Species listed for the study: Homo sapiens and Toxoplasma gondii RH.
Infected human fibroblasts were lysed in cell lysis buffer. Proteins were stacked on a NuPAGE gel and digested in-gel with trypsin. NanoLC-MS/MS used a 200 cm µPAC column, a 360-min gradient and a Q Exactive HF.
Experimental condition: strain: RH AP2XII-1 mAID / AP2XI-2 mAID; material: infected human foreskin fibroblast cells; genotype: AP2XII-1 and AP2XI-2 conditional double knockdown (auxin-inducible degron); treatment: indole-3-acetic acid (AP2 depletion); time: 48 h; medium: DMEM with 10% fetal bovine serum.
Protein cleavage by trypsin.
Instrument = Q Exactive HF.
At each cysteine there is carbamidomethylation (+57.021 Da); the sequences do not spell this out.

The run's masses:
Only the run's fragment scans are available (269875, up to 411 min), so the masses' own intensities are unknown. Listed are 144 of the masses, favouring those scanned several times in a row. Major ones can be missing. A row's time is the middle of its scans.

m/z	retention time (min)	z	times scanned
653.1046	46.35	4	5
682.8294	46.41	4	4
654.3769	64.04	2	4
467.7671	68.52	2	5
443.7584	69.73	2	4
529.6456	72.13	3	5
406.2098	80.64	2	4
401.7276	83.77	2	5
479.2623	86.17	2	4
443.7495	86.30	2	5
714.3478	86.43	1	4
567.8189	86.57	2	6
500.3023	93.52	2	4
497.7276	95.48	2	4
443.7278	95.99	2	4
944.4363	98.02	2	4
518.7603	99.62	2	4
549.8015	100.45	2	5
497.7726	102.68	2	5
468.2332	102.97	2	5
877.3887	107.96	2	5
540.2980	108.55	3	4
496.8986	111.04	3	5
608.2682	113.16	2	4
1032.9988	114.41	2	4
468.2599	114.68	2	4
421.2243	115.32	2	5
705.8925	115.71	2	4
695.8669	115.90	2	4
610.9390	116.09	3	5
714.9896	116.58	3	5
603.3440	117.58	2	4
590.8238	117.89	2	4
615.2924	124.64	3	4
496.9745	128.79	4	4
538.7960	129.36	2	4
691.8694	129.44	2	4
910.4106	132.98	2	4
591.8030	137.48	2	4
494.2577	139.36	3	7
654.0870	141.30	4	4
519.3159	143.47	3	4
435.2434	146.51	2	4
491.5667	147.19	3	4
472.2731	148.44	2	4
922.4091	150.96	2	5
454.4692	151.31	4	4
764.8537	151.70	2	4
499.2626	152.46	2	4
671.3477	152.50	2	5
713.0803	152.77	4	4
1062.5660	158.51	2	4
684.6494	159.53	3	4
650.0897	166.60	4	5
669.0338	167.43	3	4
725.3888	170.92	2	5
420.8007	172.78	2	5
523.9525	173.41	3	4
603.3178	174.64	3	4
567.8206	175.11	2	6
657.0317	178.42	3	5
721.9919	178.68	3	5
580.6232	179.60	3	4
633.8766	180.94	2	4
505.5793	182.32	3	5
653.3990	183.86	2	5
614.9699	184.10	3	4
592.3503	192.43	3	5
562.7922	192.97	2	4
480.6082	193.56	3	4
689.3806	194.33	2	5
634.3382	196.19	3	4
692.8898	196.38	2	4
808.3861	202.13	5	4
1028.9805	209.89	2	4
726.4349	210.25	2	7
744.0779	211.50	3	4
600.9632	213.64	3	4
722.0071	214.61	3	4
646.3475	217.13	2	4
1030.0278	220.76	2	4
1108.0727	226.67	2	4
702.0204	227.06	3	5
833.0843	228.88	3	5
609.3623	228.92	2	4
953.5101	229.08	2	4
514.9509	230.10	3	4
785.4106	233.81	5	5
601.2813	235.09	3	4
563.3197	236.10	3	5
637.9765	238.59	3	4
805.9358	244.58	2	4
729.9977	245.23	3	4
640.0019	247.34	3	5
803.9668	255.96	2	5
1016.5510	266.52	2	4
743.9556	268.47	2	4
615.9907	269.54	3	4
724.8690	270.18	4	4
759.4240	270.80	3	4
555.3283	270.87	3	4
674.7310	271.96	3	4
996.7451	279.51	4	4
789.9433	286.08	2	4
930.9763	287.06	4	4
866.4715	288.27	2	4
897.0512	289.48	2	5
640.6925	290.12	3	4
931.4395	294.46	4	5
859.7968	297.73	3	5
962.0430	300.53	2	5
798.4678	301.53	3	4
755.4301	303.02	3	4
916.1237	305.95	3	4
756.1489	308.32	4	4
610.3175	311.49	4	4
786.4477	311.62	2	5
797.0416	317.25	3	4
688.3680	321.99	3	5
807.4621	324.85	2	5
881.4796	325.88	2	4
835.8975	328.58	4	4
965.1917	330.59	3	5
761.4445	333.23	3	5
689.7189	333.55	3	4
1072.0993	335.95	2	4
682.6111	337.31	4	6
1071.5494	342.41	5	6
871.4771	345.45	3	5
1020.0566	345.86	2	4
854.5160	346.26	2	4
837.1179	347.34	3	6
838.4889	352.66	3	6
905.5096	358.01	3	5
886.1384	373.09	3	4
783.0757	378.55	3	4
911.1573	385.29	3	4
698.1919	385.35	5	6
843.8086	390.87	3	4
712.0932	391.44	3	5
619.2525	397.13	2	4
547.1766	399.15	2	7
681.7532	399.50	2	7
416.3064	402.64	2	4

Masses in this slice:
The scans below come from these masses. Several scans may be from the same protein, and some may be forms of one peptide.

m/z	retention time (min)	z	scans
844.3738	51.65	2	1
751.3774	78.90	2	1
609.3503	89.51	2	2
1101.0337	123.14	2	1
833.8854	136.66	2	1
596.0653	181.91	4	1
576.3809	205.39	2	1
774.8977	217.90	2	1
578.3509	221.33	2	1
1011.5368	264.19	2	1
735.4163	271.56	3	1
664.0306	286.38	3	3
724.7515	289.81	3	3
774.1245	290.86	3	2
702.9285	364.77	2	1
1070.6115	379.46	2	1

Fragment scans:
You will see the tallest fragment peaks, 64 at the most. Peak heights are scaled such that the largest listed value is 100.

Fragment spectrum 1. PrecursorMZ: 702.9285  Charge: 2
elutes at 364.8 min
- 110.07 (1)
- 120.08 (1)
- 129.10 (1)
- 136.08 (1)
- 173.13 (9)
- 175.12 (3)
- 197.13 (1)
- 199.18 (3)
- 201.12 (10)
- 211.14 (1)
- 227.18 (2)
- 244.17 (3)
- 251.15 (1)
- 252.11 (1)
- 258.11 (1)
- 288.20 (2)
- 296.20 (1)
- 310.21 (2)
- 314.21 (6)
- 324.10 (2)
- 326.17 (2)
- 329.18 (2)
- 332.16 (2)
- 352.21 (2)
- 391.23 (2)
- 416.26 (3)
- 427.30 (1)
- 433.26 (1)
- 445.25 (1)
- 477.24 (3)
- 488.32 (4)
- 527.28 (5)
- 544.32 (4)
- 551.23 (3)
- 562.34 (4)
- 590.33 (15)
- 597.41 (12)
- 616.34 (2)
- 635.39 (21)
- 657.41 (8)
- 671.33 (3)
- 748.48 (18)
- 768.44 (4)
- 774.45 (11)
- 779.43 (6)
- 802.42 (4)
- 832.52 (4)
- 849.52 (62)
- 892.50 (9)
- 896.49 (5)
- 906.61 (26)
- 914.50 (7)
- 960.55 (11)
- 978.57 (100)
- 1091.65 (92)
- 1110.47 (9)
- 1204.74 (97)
Peptide candidates:
- TVLLETLFTVLR, 0.99
Annotation:
175.12 → y(1)
288.20 → y(2)
488.32 → y(4)
635.39 → y(5)
748.48 → y(6)
849.52 → y(7)
978.57 → y(8)
1091.65 → y(9)
1204.74 → y(10)
201.12 → b(2)
314.21 → b(3)
427.30 → b(4)
416.26 → y(7)-18^2
960.55 → y(8)-18
296.20 → b(3)-18
173.13 → a(2)
199.18 → int. LL-28
227.18 → int. LL
120.08 → F immonium

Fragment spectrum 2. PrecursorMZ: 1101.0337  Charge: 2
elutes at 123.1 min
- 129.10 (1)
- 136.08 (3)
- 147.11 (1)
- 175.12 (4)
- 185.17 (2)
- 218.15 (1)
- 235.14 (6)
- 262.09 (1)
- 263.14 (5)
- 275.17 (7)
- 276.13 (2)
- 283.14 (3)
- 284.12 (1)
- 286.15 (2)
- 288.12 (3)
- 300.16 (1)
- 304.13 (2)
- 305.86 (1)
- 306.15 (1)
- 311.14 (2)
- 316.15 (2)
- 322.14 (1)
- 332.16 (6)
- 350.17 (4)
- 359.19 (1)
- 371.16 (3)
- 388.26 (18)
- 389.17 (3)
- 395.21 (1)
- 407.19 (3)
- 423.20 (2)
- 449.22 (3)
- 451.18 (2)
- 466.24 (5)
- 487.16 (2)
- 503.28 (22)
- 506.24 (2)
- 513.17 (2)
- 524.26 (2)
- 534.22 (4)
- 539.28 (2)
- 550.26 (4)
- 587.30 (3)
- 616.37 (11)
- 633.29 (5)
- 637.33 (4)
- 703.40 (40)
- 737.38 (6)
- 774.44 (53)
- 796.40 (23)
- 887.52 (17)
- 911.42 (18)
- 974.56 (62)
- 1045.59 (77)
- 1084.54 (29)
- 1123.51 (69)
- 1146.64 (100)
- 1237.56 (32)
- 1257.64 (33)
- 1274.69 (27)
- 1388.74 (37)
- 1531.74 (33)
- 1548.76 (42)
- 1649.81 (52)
Peptide candidates:
- VYSAETCNQTASLASLDLGAK at M+2, 0.99
Annotation:
147.11 → y(1)
218.15 → y(2)
275.17 → y(3)
388.26 → y(4)
503.28 → y(5)
616.37 → y(6)
703.40 → y(7)
774.44 → y(8)
887.52 → y(9)
974.56 → y(10)
1045.59 → y(11)
1146.64 → y(12)
1274.69 → y(13)
1388.74 → y(14)
1548.76 → y(15)
1649.81 → y(16)
263.14 → b(2)
350.17 → b(3)
550.26 → b(5)
129.10 → y(1)-18
1531.74 → y(15)-17
332.16 → b(3)-18
633.29 → b(6)-18
235.14 → a(2)
262.09 → int. TC
288.12 → int. SAE
304.13 → int. YSA-18
316.15 → int. SLD
322.14 → int. YSA
359.19 → int. SLAS
451.18 → int. YSAE
136.08 → Y immonium

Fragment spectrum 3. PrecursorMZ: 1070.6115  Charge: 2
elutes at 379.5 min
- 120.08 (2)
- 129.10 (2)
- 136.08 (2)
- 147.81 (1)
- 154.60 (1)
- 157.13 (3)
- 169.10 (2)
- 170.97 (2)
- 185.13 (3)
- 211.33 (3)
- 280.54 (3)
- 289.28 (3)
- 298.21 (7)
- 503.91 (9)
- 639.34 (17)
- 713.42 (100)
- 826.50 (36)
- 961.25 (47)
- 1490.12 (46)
Peptide candidates:
- ALLACFDSPLLLLPLLNEK, 0.60
Annotation:
713.42 → y(6)
826.50 → y(7)
185.13 → b(2)
298.21 → b(3)
129.10 → y(1)-18
157.13 → a(2)
120.08 → F immonium

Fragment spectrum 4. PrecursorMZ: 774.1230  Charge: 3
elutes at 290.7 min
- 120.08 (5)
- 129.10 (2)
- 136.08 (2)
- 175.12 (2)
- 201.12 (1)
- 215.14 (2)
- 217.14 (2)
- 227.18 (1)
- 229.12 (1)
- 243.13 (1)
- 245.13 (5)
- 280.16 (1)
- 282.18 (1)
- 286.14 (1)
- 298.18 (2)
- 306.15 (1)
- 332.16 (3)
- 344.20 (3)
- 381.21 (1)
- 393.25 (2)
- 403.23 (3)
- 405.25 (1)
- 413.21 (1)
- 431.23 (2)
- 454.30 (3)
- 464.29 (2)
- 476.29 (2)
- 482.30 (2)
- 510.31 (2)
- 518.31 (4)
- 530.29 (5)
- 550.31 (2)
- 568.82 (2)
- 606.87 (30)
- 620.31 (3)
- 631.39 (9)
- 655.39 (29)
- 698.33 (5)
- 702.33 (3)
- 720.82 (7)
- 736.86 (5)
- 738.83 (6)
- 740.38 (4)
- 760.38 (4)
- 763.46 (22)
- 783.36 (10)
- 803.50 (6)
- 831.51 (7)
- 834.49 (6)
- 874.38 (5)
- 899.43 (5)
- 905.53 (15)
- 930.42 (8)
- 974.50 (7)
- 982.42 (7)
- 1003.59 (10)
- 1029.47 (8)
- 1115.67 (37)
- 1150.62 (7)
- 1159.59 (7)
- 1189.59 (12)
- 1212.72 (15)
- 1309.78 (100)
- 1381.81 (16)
Peptide candidates:
- VSPFVPLSLAPPPLAAPQLLHR, 0.90
Annotation:
175.12 → y(1)
763.46 → y(6)
834.49 → y(7)
905.53 → y(8)
1115.67 → y(10)
1212.72 → y(11)
606.87 → y(11)^2
1309.78 → y(12)
655.39 → y(12)^2
431.23 → b(4)
530.29 → b(5)
413.21 → b(4)-18
403.23 → a(4)
201.12 → int. LS
217.14 → int. PF-28
227.18 → int. LL
245.13 → int. PF
280.16 → int. PLS-18
282.18 → int. LAP
298.18 → int. PLS
332.16 → int. SPF
344.20 → int. PFV
476.29 → int. PPPLA
482.30 → int. PLSLA
120.08 → F immonium

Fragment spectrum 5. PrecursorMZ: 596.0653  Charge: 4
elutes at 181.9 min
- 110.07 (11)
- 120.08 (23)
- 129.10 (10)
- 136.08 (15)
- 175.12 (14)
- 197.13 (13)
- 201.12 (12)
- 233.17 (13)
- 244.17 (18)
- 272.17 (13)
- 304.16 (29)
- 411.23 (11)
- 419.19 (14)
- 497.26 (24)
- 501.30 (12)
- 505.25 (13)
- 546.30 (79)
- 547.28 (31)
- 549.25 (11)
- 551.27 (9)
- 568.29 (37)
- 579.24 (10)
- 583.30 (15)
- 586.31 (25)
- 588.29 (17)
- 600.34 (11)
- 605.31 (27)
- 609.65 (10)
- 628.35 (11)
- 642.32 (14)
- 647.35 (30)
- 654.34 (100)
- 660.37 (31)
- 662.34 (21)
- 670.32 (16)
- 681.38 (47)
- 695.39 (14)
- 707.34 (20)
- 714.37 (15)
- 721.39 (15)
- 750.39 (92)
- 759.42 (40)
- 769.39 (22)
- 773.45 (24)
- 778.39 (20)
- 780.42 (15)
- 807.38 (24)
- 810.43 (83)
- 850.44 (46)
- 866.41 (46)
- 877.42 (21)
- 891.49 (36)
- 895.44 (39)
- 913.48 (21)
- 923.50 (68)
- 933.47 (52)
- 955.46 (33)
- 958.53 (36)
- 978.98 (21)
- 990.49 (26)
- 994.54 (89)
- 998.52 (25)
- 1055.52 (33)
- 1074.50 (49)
Peptide candidates:
- QLALETGMEHVNVGQLIKDER at M+1, 0.90
Annotation:
175.12 → y(1)
304.16 → y(2)
419.19 → y(3)
547.28 → y(4)
660.37 → y(5)
773.45 → y(6)
958.53 → y(8)
586.31 → y(10)^2
913.48 → y(16)^2
605.31 → b(11)^2
695.39 → y(12)-18^2
955.46 → b(9)-18
110.07 → H immonium

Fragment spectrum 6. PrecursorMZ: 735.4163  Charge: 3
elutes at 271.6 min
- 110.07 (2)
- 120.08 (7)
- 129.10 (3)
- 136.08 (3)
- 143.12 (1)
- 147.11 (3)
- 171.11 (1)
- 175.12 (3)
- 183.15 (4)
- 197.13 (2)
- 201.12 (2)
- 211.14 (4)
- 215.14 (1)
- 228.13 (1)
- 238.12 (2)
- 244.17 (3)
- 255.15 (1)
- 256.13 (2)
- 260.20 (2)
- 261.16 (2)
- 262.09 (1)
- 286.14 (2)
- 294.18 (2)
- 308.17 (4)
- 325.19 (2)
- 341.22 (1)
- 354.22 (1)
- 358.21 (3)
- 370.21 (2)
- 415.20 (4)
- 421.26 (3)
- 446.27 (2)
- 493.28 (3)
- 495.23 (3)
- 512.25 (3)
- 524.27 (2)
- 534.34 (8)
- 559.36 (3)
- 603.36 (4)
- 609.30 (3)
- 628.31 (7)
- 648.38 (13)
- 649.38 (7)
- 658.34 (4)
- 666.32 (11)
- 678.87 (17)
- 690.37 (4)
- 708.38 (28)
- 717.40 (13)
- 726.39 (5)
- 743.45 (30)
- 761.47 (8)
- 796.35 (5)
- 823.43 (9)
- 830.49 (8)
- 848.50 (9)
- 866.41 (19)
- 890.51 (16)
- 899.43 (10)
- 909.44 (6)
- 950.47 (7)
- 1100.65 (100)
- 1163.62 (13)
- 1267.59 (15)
Peptide candidates:
- VAHILNISPPLNLNPVW[Dioxidation]FK, 0.90
Annotation:
147.11 → y(1)
294.18 → y(2)
512.25 → y(3)
708.38 → y(5)
678.87 → y(11)^2
171.11 → b(2)
308.17 → b(3)
421.26 → b(4)
534.34 → b(5)
648.38 → b(6)
761.47 → b(7)
848.50 → b(8)
129.10 → y(1)-18
495.23 → y(3)-17
830.49 → b(8)-18
143.12 → a(2)
325.19 → int. PLN
415.20 → int. PVW[Dioxidation]
110.07 → H immonium
120.08 → F immonium

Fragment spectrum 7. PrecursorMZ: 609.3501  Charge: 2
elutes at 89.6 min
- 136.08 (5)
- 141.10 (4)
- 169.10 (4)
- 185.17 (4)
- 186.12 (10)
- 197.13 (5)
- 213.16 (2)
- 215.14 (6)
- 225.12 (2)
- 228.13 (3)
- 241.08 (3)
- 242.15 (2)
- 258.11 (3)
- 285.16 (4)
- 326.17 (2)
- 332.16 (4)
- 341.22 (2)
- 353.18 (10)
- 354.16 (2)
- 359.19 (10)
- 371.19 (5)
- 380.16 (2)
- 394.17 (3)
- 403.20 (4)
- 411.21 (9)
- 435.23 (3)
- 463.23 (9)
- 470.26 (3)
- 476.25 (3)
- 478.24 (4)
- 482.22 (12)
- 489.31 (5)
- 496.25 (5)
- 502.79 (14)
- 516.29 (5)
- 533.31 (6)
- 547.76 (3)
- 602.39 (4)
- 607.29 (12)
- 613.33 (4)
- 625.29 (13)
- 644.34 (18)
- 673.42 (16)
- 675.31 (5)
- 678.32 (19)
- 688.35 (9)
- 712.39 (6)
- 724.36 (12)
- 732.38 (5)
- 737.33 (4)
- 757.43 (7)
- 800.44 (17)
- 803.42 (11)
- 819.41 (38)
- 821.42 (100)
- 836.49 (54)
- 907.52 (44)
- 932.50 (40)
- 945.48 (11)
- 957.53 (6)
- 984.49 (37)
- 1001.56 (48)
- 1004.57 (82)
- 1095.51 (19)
Peptide candidates:
- NVPAYALQITK, 0.99
Annotation:
489.31 → y(4)
602.39 → y(5)
673.42 → y(6)
836.49 → y(7)
907.52 → y(8)
1004.57 → y(9)
502.79 → y(9)^2
186.12 → a(2)
332.16 → int. PAY
403.20 → int. PAYA
476.25 → int. YALQ
644.34 → int. PAYALQ
136.08 → Y immonium

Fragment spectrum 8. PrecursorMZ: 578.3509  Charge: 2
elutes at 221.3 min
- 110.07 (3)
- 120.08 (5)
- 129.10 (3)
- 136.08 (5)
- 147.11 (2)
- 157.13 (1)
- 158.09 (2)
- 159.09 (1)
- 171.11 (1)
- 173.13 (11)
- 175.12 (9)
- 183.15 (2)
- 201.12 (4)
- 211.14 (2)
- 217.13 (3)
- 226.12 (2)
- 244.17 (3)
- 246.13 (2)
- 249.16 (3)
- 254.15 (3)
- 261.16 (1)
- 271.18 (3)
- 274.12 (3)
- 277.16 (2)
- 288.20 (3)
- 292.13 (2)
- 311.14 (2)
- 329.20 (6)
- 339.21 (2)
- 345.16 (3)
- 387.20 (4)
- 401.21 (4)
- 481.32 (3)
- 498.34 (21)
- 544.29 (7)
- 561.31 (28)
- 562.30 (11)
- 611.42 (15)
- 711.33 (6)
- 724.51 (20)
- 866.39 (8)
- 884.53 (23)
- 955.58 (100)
Peptide candidates:
- TVACLLPLLR, 0.99
Annotation:
175.12 → y(1)
288.20 → y(2)
498.34 → y(4)
611.42 → y(5)
724.51 → y(6)
884.53 → y(7)
955.58 → y(8)
201.12 → b(2)
158.09 → y(1)-17
271.18 → y(2)-17
481.32 → y(4)-17
254.15 → b(3)-18
173.13 → a(2)
244.17 → a(3)
171.11 → int. VA
183.15 → int. LP-28
211.14 → int. LP
246.13 → int. CL-28
274.12 → int. CL
345.16 → int. ACL
387.20 → int. CLL

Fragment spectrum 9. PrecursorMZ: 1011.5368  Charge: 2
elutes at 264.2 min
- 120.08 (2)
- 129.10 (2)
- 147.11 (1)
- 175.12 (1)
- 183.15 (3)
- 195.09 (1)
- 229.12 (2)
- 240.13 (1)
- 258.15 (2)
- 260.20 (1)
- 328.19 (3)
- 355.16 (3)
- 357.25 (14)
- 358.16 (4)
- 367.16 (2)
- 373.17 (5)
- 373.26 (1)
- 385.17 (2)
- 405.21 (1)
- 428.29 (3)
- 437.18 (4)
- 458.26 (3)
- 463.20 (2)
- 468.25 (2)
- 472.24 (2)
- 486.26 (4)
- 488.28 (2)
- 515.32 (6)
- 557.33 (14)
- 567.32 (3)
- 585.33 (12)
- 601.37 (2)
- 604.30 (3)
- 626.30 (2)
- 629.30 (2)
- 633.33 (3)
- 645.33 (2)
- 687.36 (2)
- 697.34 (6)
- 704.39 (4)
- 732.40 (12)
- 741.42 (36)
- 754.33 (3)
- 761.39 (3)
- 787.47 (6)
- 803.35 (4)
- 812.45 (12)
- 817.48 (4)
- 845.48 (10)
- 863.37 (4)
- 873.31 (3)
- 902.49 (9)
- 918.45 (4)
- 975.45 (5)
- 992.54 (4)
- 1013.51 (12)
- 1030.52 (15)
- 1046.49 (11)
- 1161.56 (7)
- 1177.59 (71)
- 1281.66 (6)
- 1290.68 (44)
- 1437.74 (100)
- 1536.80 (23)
Peptide candidates:
- KEDLVFIFW[Dioxidation]APESAPLK, 0.90
Annotation:
147.11 → y(1)
260.20 → y(2)
357.25 → y(3)
428.29 → y(4)
515.32 → y(5)
741.42 → y(7)
812.45 → y(8)
1030.52 → y(9)
1177.59 → y(10)
1290.68 → y(11)
1437.74 → y(12)
1536.80 → y(13)
258.15 → b(2)
373.17 → b(3)
486.26 → b(4)
585.33 → b(5)
732.40 → b(6)
845.48 → b(7)
992.54 → b(8)
1281.66 → b(10)
129.10 → y(1)-18
240.13 → b(2)-18
355.16 → b(3)-18
468.25 → b(4)-18
567.32 → b(5)-18
458.26 → a(4)
557.33 → a(5)
704.39 → a(6)
817.48 → a(7)
229.12 → int. DL
328.19 → int. DLV
385.17 → int. APES
437.18 → int. FW[Dioxidation]A
626.30 → int. FIFW[Dioxidation]
120.08 → F immonium

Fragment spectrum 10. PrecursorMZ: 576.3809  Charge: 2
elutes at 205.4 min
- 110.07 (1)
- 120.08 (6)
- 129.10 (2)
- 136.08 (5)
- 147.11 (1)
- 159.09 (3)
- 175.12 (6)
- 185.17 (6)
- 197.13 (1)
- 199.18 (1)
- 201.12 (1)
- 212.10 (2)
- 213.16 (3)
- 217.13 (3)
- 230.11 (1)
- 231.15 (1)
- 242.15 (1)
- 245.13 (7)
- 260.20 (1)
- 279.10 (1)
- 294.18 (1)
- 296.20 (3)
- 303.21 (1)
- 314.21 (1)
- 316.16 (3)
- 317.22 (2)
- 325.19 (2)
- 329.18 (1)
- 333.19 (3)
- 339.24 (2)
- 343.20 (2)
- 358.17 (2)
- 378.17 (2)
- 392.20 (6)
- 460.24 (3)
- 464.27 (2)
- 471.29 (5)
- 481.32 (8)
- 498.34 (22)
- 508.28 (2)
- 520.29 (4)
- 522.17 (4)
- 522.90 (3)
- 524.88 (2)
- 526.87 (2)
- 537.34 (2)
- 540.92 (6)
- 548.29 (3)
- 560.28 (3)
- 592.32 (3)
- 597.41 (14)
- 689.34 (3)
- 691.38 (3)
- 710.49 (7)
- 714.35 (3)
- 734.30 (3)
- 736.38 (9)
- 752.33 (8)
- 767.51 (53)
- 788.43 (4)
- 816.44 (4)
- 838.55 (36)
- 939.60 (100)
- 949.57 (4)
Peptide candidates:
- VLTAGLVPLLR, 0.99
Annotation:
175.12 → y(1)
498.34 → y(4)
597.41 → y(5)
767.51 → y(7)
838.55 → y(8)
939.60 → y(9)
213.16 → b(2)
314.21 → b(3)
481.32 → y(4)-17
296.20 → b(3)-18
537.34 → b(6)-18
185.17 → a(2)
197.13 → int. VP
212.10 → int. TAG-18
230.11 → int. TAG
242.15 → int. AGL
343.20 → int. LTAG

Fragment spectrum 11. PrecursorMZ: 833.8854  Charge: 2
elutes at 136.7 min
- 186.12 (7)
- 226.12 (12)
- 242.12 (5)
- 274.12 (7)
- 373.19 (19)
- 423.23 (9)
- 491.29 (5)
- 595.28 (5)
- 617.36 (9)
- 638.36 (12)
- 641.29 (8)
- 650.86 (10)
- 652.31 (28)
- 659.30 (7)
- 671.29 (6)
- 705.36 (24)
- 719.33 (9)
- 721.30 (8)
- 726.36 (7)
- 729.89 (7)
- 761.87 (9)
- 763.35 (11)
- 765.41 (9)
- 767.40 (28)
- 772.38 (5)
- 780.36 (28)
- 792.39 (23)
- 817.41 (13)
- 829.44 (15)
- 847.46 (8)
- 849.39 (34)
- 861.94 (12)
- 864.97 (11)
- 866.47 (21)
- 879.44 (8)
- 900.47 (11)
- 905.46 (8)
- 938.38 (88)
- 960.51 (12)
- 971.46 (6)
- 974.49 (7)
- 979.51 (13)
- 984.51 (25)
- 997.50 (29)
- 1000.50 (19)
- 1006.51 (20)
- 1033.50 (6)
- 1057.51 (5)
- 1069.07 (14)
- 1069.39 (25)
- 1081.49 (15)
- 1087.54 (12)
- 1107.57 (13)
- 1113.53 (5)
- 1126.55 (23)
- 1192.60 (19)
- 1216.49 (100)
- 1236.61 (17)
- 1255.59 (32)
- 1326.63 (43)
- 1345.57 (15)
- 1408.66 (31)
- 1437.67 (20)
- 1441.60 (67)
Peptide candidates:
- CAENWTLSPANFEK, 0.90
Annotation:
705.36 → y(6)
792.39 → y(7)
905.46 → y(8)
1006.51 → y(9)
1192.60 → y(10)
Likely co-fragmented peptide: NVQAEEMVEFSSGLK, 2+, precursor 834.40. Ions: b(6) 671.29, y(7) 767.40, y(9) 997.50, y(10) 1126.55, y(11) 1255.59

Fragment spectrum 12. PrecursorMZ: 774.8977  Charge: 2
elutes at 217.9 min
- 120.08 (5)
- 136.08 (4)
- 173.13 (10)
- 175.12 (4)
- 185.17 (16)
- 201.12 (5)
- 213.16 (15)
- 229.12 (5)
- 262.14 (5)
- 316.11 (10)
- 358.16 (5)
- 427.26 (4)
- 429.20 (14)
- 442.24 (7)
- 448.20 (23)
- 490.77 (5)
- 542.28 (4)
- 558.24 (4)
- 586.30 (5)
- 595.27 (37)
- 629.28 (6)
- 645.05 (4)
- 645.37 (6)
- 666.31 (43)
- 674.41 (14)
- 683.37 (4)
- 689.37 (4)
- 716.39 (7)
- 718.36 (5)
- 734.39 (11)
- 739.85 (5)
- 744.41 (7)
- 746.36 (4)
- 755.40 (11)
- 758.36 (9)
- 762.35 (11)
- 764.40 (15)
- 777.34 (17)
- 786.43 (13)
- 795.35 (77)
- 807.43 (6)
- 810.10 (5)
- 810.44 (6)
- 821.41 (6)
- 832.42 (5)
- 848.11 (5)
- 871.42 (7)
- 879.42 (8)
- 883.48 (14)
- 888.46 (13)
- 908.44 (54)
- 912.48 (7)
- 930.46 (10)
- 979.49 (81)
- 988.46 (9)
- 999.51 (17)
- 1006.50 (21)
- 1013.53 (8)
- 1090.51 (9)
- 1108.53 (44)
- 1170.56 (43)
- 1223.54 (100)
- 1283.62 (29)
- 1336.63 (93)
Peptide candidates:
- VLLDEAIEAFGEDK, 0.99
Annotation:
262.14 → y(2)
448.20 → y(4)
595.27 → y(5)
666.31 → y(6)
795.35 → y(7)
908.44 → y(8)
1108.53 → y(10)
1223.54 → y(11)
1336.63 → y(12)
213.16 → b(2)
883.48 → b(8)
777.34 → y(7)-18
1090.51 → y(10)-18
185.17 → a(2)
201.12 → int. LD-28
229.12 → int. LD
316.11 → int. DEA
358.16 → int. LDE
429.20 → int. LDEA
120.08 → F immonium

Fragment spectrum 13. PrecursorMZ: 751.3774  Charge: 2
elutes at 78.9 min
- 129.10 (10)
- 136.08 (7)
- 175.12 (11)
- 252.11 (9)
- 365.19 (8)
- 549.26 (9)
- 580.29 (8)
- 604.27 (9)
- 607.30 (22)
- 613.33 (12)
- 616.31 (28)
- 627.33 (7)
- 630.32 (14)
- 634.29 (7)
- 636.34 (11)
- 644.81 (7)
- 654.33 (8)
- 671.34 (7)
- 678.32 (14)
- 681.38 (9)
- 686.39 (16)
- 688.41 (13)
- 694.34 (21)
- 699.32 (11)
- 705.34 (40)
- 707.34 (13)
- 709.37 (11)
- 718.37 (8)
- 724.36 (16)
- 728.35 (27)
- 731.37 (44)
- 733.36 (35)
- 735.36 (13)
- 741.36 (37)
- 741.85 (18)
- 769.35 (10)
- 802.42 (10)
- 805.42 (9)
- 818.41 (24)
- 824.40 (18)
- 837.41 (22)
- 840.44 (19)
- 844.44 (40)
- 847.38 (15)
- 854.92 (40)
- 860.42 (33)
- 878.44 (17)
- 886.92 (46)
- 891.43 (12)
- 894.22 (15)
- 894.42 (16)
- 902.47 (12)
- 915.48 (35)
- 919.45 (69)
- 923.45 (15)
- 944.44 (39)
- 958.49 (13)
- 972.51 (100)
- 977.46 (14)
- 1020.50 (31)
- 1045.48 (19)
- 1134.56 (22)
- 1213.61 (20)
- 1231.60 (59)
Peptide candidates:
- AAAGPGGTTLASWGER, 0.95
Annotation:
175.12 → y(1)
634.29 → y(5)
705.34 → y(6)
818.41 → y(7)
919.45 → y(8)
1020.50 → y(9)
1134.56 → y(11)
1231.60 → y(12)
616.31 → y(12)^2
644.81 → y(13)^2
1213.61 → y(12)-18
607.30 → y(12)-18^2
671.34 → y(14)-18^2
707.34 → y(15)-17^2

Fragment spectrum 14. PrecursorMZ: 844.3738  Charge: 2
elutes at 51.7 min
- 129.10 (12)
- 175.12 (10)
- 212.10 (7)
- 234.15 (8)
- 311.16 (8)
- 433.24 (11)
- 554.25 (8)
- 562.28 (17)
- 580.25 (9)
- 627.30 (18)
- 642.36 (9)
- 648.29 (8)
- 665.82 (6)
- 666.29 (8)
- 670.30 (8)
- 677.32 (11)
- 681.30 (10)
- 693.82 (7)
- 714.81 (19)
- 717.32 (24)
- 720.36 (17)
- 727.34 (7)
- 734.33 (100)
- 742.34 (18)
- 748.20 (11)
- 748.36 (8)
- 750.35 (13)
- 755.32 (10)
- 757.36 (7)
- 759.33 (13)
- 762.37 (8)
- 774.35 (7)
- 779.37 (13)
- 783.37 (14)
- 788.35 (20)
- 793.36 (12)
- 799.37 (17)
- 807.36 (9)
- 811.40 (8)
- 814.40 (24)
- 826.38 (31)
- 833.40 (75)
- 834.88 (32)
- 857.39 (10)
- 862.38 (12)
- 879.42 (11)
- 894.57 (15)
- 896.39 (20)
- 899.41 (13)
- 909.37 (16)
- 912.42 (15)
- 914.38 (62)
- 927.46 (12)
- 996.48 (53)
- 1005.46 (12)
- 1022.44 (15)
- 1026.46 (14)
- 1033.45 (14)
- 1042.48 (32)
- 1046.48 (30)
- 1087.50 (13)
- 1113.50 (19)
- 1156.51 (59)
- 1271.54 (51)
Peptide candidates: unassigned

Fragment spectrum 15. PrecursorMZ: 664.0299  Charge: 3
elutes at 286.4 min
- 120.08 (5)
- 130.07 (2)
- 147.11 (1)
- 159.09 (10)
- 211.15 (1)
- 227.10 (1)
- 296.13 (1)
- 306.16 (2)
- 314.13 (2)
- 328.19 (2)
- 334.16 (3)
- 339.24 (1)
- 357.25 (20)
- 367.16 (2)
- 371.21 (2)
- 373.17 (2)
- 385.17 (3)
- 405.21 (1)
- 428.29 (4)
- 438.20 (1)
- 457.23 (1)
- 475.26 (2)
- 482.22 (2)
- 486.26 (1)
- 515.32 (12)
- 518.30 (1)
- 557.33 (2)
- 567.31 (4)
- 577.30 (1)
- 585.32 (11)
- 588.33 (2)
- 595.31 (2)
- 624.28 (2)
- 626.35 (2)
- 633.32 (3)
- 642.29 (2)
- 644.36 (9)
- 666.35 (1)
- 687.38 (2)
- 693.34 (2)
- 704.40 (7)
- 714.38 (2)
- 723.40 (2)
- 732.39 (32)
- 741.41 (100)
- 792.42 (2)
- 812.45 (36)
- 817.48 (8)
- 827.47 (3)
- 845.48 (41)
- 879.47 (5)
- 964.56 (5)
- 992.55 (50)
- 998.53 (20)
Compared with scan 9, the neutral mass is about 31.99 Da lighter. Shared peaks include scan 9's b(7), b(8), y(1), y(3), y(4), y(5), y(7) and y(8). Moved by the same mass: scan 9's y(9) to 998.53.
Peptide candidates:
- KEDLVFIFWAPESAPLK, 0.99
Annotation:
147.11 → y(1)
357.25 → y(3)
428.29 → y(4)
515.32 → y(5)
644.36 → y(6)
741.41 → y(7)
371.21 → y(7)^2
812.45 → y(8)
998.53 → y(9)
373.17 → b(3)
486.26 → b(4)
585.32 → b(5)
732.39 → b(6)
845.48 → b(7)
992.55 → b(8)
339.24 → y(3)-18
626.35 → y(6)-18
723.40 → y(7)-18
567.31 → b(5)-18
714.38 → b(6)-18
827.47 → b(7)-18
557.33 → a(5)
704.40 → a(6)
817.48 → a(7)
964.56 → a(8)
211.15 → int. PL
227.10 → int. PE
296.13 → int. PES-18
306.16 → int. FW-28
314.13 → int. PES
328.19 → int. DLV
334.16 → int. FW
385.17 → int. APES
457.23 → int. EDLV
475.26 → int. DLVF
482.22 → int. PESAP
595.31 → int. PESAPL
120.08 → F immonium
159.09 → W immonium

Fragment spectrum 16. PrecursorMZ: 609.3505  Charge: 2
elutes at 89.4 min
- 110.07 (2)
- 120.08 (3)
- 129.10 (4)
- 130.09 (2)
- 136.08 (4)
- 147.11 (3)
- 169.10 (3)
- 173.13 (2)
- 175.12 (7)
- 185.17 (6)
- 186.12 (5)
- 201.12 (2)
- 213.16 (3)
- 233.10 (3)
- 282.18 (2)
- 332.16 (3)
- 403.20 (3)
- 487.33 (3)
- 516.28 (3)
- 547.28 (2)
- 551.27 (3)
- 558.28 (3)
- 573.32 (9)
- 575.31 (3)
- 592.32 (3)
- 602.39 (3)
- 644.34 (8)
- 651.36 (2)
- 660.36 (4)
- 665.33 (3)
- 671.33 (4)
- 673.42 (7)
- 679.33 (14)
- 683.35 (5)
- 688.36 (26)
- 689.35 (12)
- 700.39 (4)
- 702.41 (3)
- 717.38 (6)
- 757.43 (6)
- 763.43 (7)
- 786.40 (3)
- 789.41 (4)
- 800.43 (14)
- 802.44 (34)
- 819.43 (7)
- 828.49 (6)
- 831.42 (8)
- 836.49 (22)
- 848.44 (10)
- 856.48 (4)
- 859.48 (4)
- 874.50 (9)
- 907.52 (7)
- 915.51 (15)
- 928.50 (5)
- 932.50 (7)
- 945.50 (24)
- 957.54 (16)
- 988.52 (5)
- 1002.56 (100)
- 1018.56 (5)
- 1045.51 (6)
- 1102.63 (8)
The same precursor as scan 7 and at about the same time. Recurring here: scan 7's y(5), y(6), y(7) and y(8).
Peptide candidates:
- NVPAYALQITK, 0.90
Annotation:
147.11 → y(1)
602.39 → y(5)
673.42 → y(6)
836.49 → y(7)
907.52 → y(8)
129.10 → y(1)-18
130.09 → y(1)-17
186.12 → a(2)
136.08 → Y immonium

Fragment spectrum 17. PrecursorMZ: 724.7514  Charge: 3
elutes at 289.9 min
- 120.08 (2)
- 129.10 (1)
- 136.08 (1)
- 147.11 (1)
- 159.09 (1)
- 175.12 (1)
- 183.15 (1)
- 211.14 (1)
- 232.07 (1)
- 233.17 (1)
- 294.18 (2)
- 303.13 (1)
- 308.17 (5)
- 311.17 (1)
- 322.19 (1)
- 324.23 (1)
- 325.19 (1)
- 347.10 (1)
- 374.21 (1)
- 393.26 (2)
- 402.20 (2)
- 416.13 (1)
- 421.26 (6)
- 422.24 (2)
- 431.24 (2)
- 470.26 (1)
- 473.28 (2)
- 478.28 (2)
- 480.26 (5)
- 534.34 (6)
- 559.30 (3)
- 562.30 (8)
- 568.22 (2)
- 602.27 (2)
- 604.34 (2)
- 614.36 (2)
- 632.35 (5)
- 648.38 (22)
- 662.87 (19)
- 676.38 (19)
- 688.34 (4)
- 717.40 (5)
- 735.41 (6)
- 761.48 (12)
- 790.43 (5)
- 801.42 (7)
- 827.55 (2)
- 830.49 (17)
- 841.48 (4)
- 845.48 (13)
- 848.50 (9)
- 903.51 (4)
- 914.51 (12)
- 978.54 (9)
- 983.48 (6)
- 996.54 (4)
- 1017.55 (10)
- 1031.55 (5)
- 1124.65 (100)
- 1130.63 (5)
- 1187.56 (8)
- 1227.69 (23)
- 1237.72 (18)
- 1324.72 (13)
Against scan 6, the neutral mass is about 31.99 Da lighter. Shared peaks include scan 6's b(3), b(4), b(5), b(6), b(8), y(1) and y(2). Moved by the same mass, divided by the ion's charge: that scan's y(3) to 480.26, y(5) to 676.38, y(11)^2 to 662.87.
Peptide candidates:
- VAHILNISPPLNLNPVWFK, 0.95
Annotation:
147.11 → y(1)
294.18 → y(2)
480.26 → y(3)
676.38 → y(5)
790.43 → y(6)
903.51 → y(7)
1017.55 → y(8)
1130.63 → y(9)
1227.69 → y(10)
1324.72 → y(11)
662.87 → y(11)^2
308.17 → b(3)
421.26 → b(4)
534.34 → b(5)
648.38 → b(6)
848.50 → b(8)
473.28 → b(9)^2
129.10 → y(1)-18
562.30 → y(4)-17
830.49 → b(8)-18
183.15 → int. PL-28
211.14 → int. PL
311.17 → int. NPV
322.19 → int. AHI
325.19 → int. PLN
422.24 → int. PPLN
120.08 → F immonium
159.09 → W immonium

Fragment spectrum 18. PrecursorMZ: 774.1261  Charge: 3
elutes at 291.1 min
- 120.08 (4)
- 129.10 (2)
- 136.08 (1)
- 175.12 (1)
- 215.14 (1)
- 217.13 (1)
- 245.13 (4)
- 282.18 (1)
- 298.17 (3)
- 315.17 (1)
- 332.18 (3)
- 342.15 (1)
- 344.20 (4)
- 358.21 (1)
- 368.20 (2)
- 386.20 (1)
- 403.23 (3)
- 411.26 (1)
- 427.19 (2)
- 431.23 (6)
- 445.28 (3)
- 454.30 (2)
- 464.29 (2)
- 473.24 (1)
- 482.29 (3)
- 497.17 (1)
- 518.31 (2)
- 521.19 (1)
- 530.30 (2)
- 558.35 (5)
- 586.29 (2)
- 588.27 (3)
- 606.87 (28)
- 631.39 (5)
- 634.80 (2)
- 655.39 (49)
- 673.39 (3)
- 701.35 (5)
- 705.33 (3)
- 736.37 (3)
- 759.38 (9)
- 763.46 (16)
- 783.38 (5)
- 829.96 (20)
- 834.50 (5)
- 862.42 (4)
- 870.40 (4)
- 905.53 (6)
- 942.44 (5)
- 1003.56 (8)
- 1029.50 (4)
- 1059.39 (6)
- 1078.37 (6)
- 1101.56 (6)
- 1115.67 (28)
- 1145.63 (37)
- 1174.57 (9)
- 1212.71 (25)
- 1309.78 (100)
The same precursor as scan 4 and at about the same time. Recurring here: that scan's y(6), y(7), y(8), y(10), y(11), y(11)^2, y(12) and y(12)^2.
Peptide candidates:
- VSPFVPLSLAPPPLAAPQLLHR, 0.90
Annotation:
175.12 → y(1)
763.46 → y(6)
834.50 → y(7)
905.53 → y(8)
1115.67 → y(10)
1212.71 → y(11)
606.87 → y(11)^2
1309.78 → y(12)
655.39 → y(12)^2
431.23 → b(4)
530.30 → b(5)
403.23 → a(4)
217.13 → int. PF-28
245.13 → int. PF
344.20 → int. PFV
368.20 → int. AAPQ
411.26 → int. PLSL
120.08 → F immonium

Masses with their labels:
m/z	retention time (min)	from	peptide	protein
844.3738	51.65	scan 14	unassigned	-
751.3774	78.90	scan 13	AAAGPGGTTLASWGER	Uncharacterized protein (V4ZFI3)
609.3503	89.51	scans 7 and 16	NVPAYALQITK	SAG-related sequence SRS47A (A0A7J6JXN3)
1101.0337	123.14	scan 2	VYSAETCNQTASLASLDLGAK at M+2	SAG-related sequence SRS47A (A0A7J6JXN3)
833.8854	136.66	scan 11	CAENWTLSPANFEK	SAG-related sequence SRS47A (A0A7J6JXN3)
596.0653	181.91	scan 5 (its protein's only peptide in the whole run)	QLALETGMEHVNVGQLIKDER at M+1	Adenylate kinase isoenzyme 6 homolog (B9PG98) (rests on one peptide)
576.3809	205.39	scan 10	VLTAGLVPLLR	Uncharacterized protein (V4ZFI3)
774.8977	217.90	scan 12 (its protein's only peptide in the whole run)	VLLDEAIEAFGEDK	Adenylate kinase isoenzyme 6 homolog (B9PG98) (rests on one peptide)
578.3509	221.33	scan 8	TVACLLPLLR	Uncharacterized protein (V4ZFI3)
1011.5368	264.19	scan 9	KEDLVFIFW[Dioxidation]APESAPLK	CFL1 (or a close relative)
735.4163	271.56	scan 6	VAHILNISPPLNLNPVW[Dioxidation]FK	HSDL2
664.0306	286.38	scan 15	KEDLVFIFWAPESAPLK	CFL1 (or a close relative)
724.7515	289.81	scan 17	VAHILNISPPLNLNPVWFK	HSDL2
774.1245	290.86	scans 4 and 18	VSPFVPLSLAPPPLAAPQLLHR	Uncharacterized protein (V4ZFI3)
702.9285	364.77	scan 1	TVLLETLFTVLR	Uncharacterized protein (V4ZFI3)
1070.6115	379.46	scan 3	ALLACFDSPLLLLPLLNEK (uncertain)	Uncharacterized protein (V4ZFI3), if the peptide is right

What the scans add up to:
- Scans 1, 4, 8, 10, 13 and 18: 5 peptides of Uncharacterized protein (BN1205_067690, V4ZFI3, Toxoplasma gondii). These scans cover residues 7-22, 490-511, 1110-1119, 2401-2411 and 2428-2439 of its 3747 residues. Scan 3 may belong here too.
- Scans 2, 7, 11 and 16: 3 peptides of SAG-related sequence SRS47A (TGRH88_038800, A0A7J6JXN3, Toxoplasma gondii). These scans cover residues 34-68 and 80-90 of its 185 residues.
- Scans 5 and 12: 2 peptides of Adenylate kinase isoenzyme 6 homolog (BN1205_022140, B9PG98, Toxoplasma gondii). These scans cover residues 23-43 and 128-141 of its 170 residues.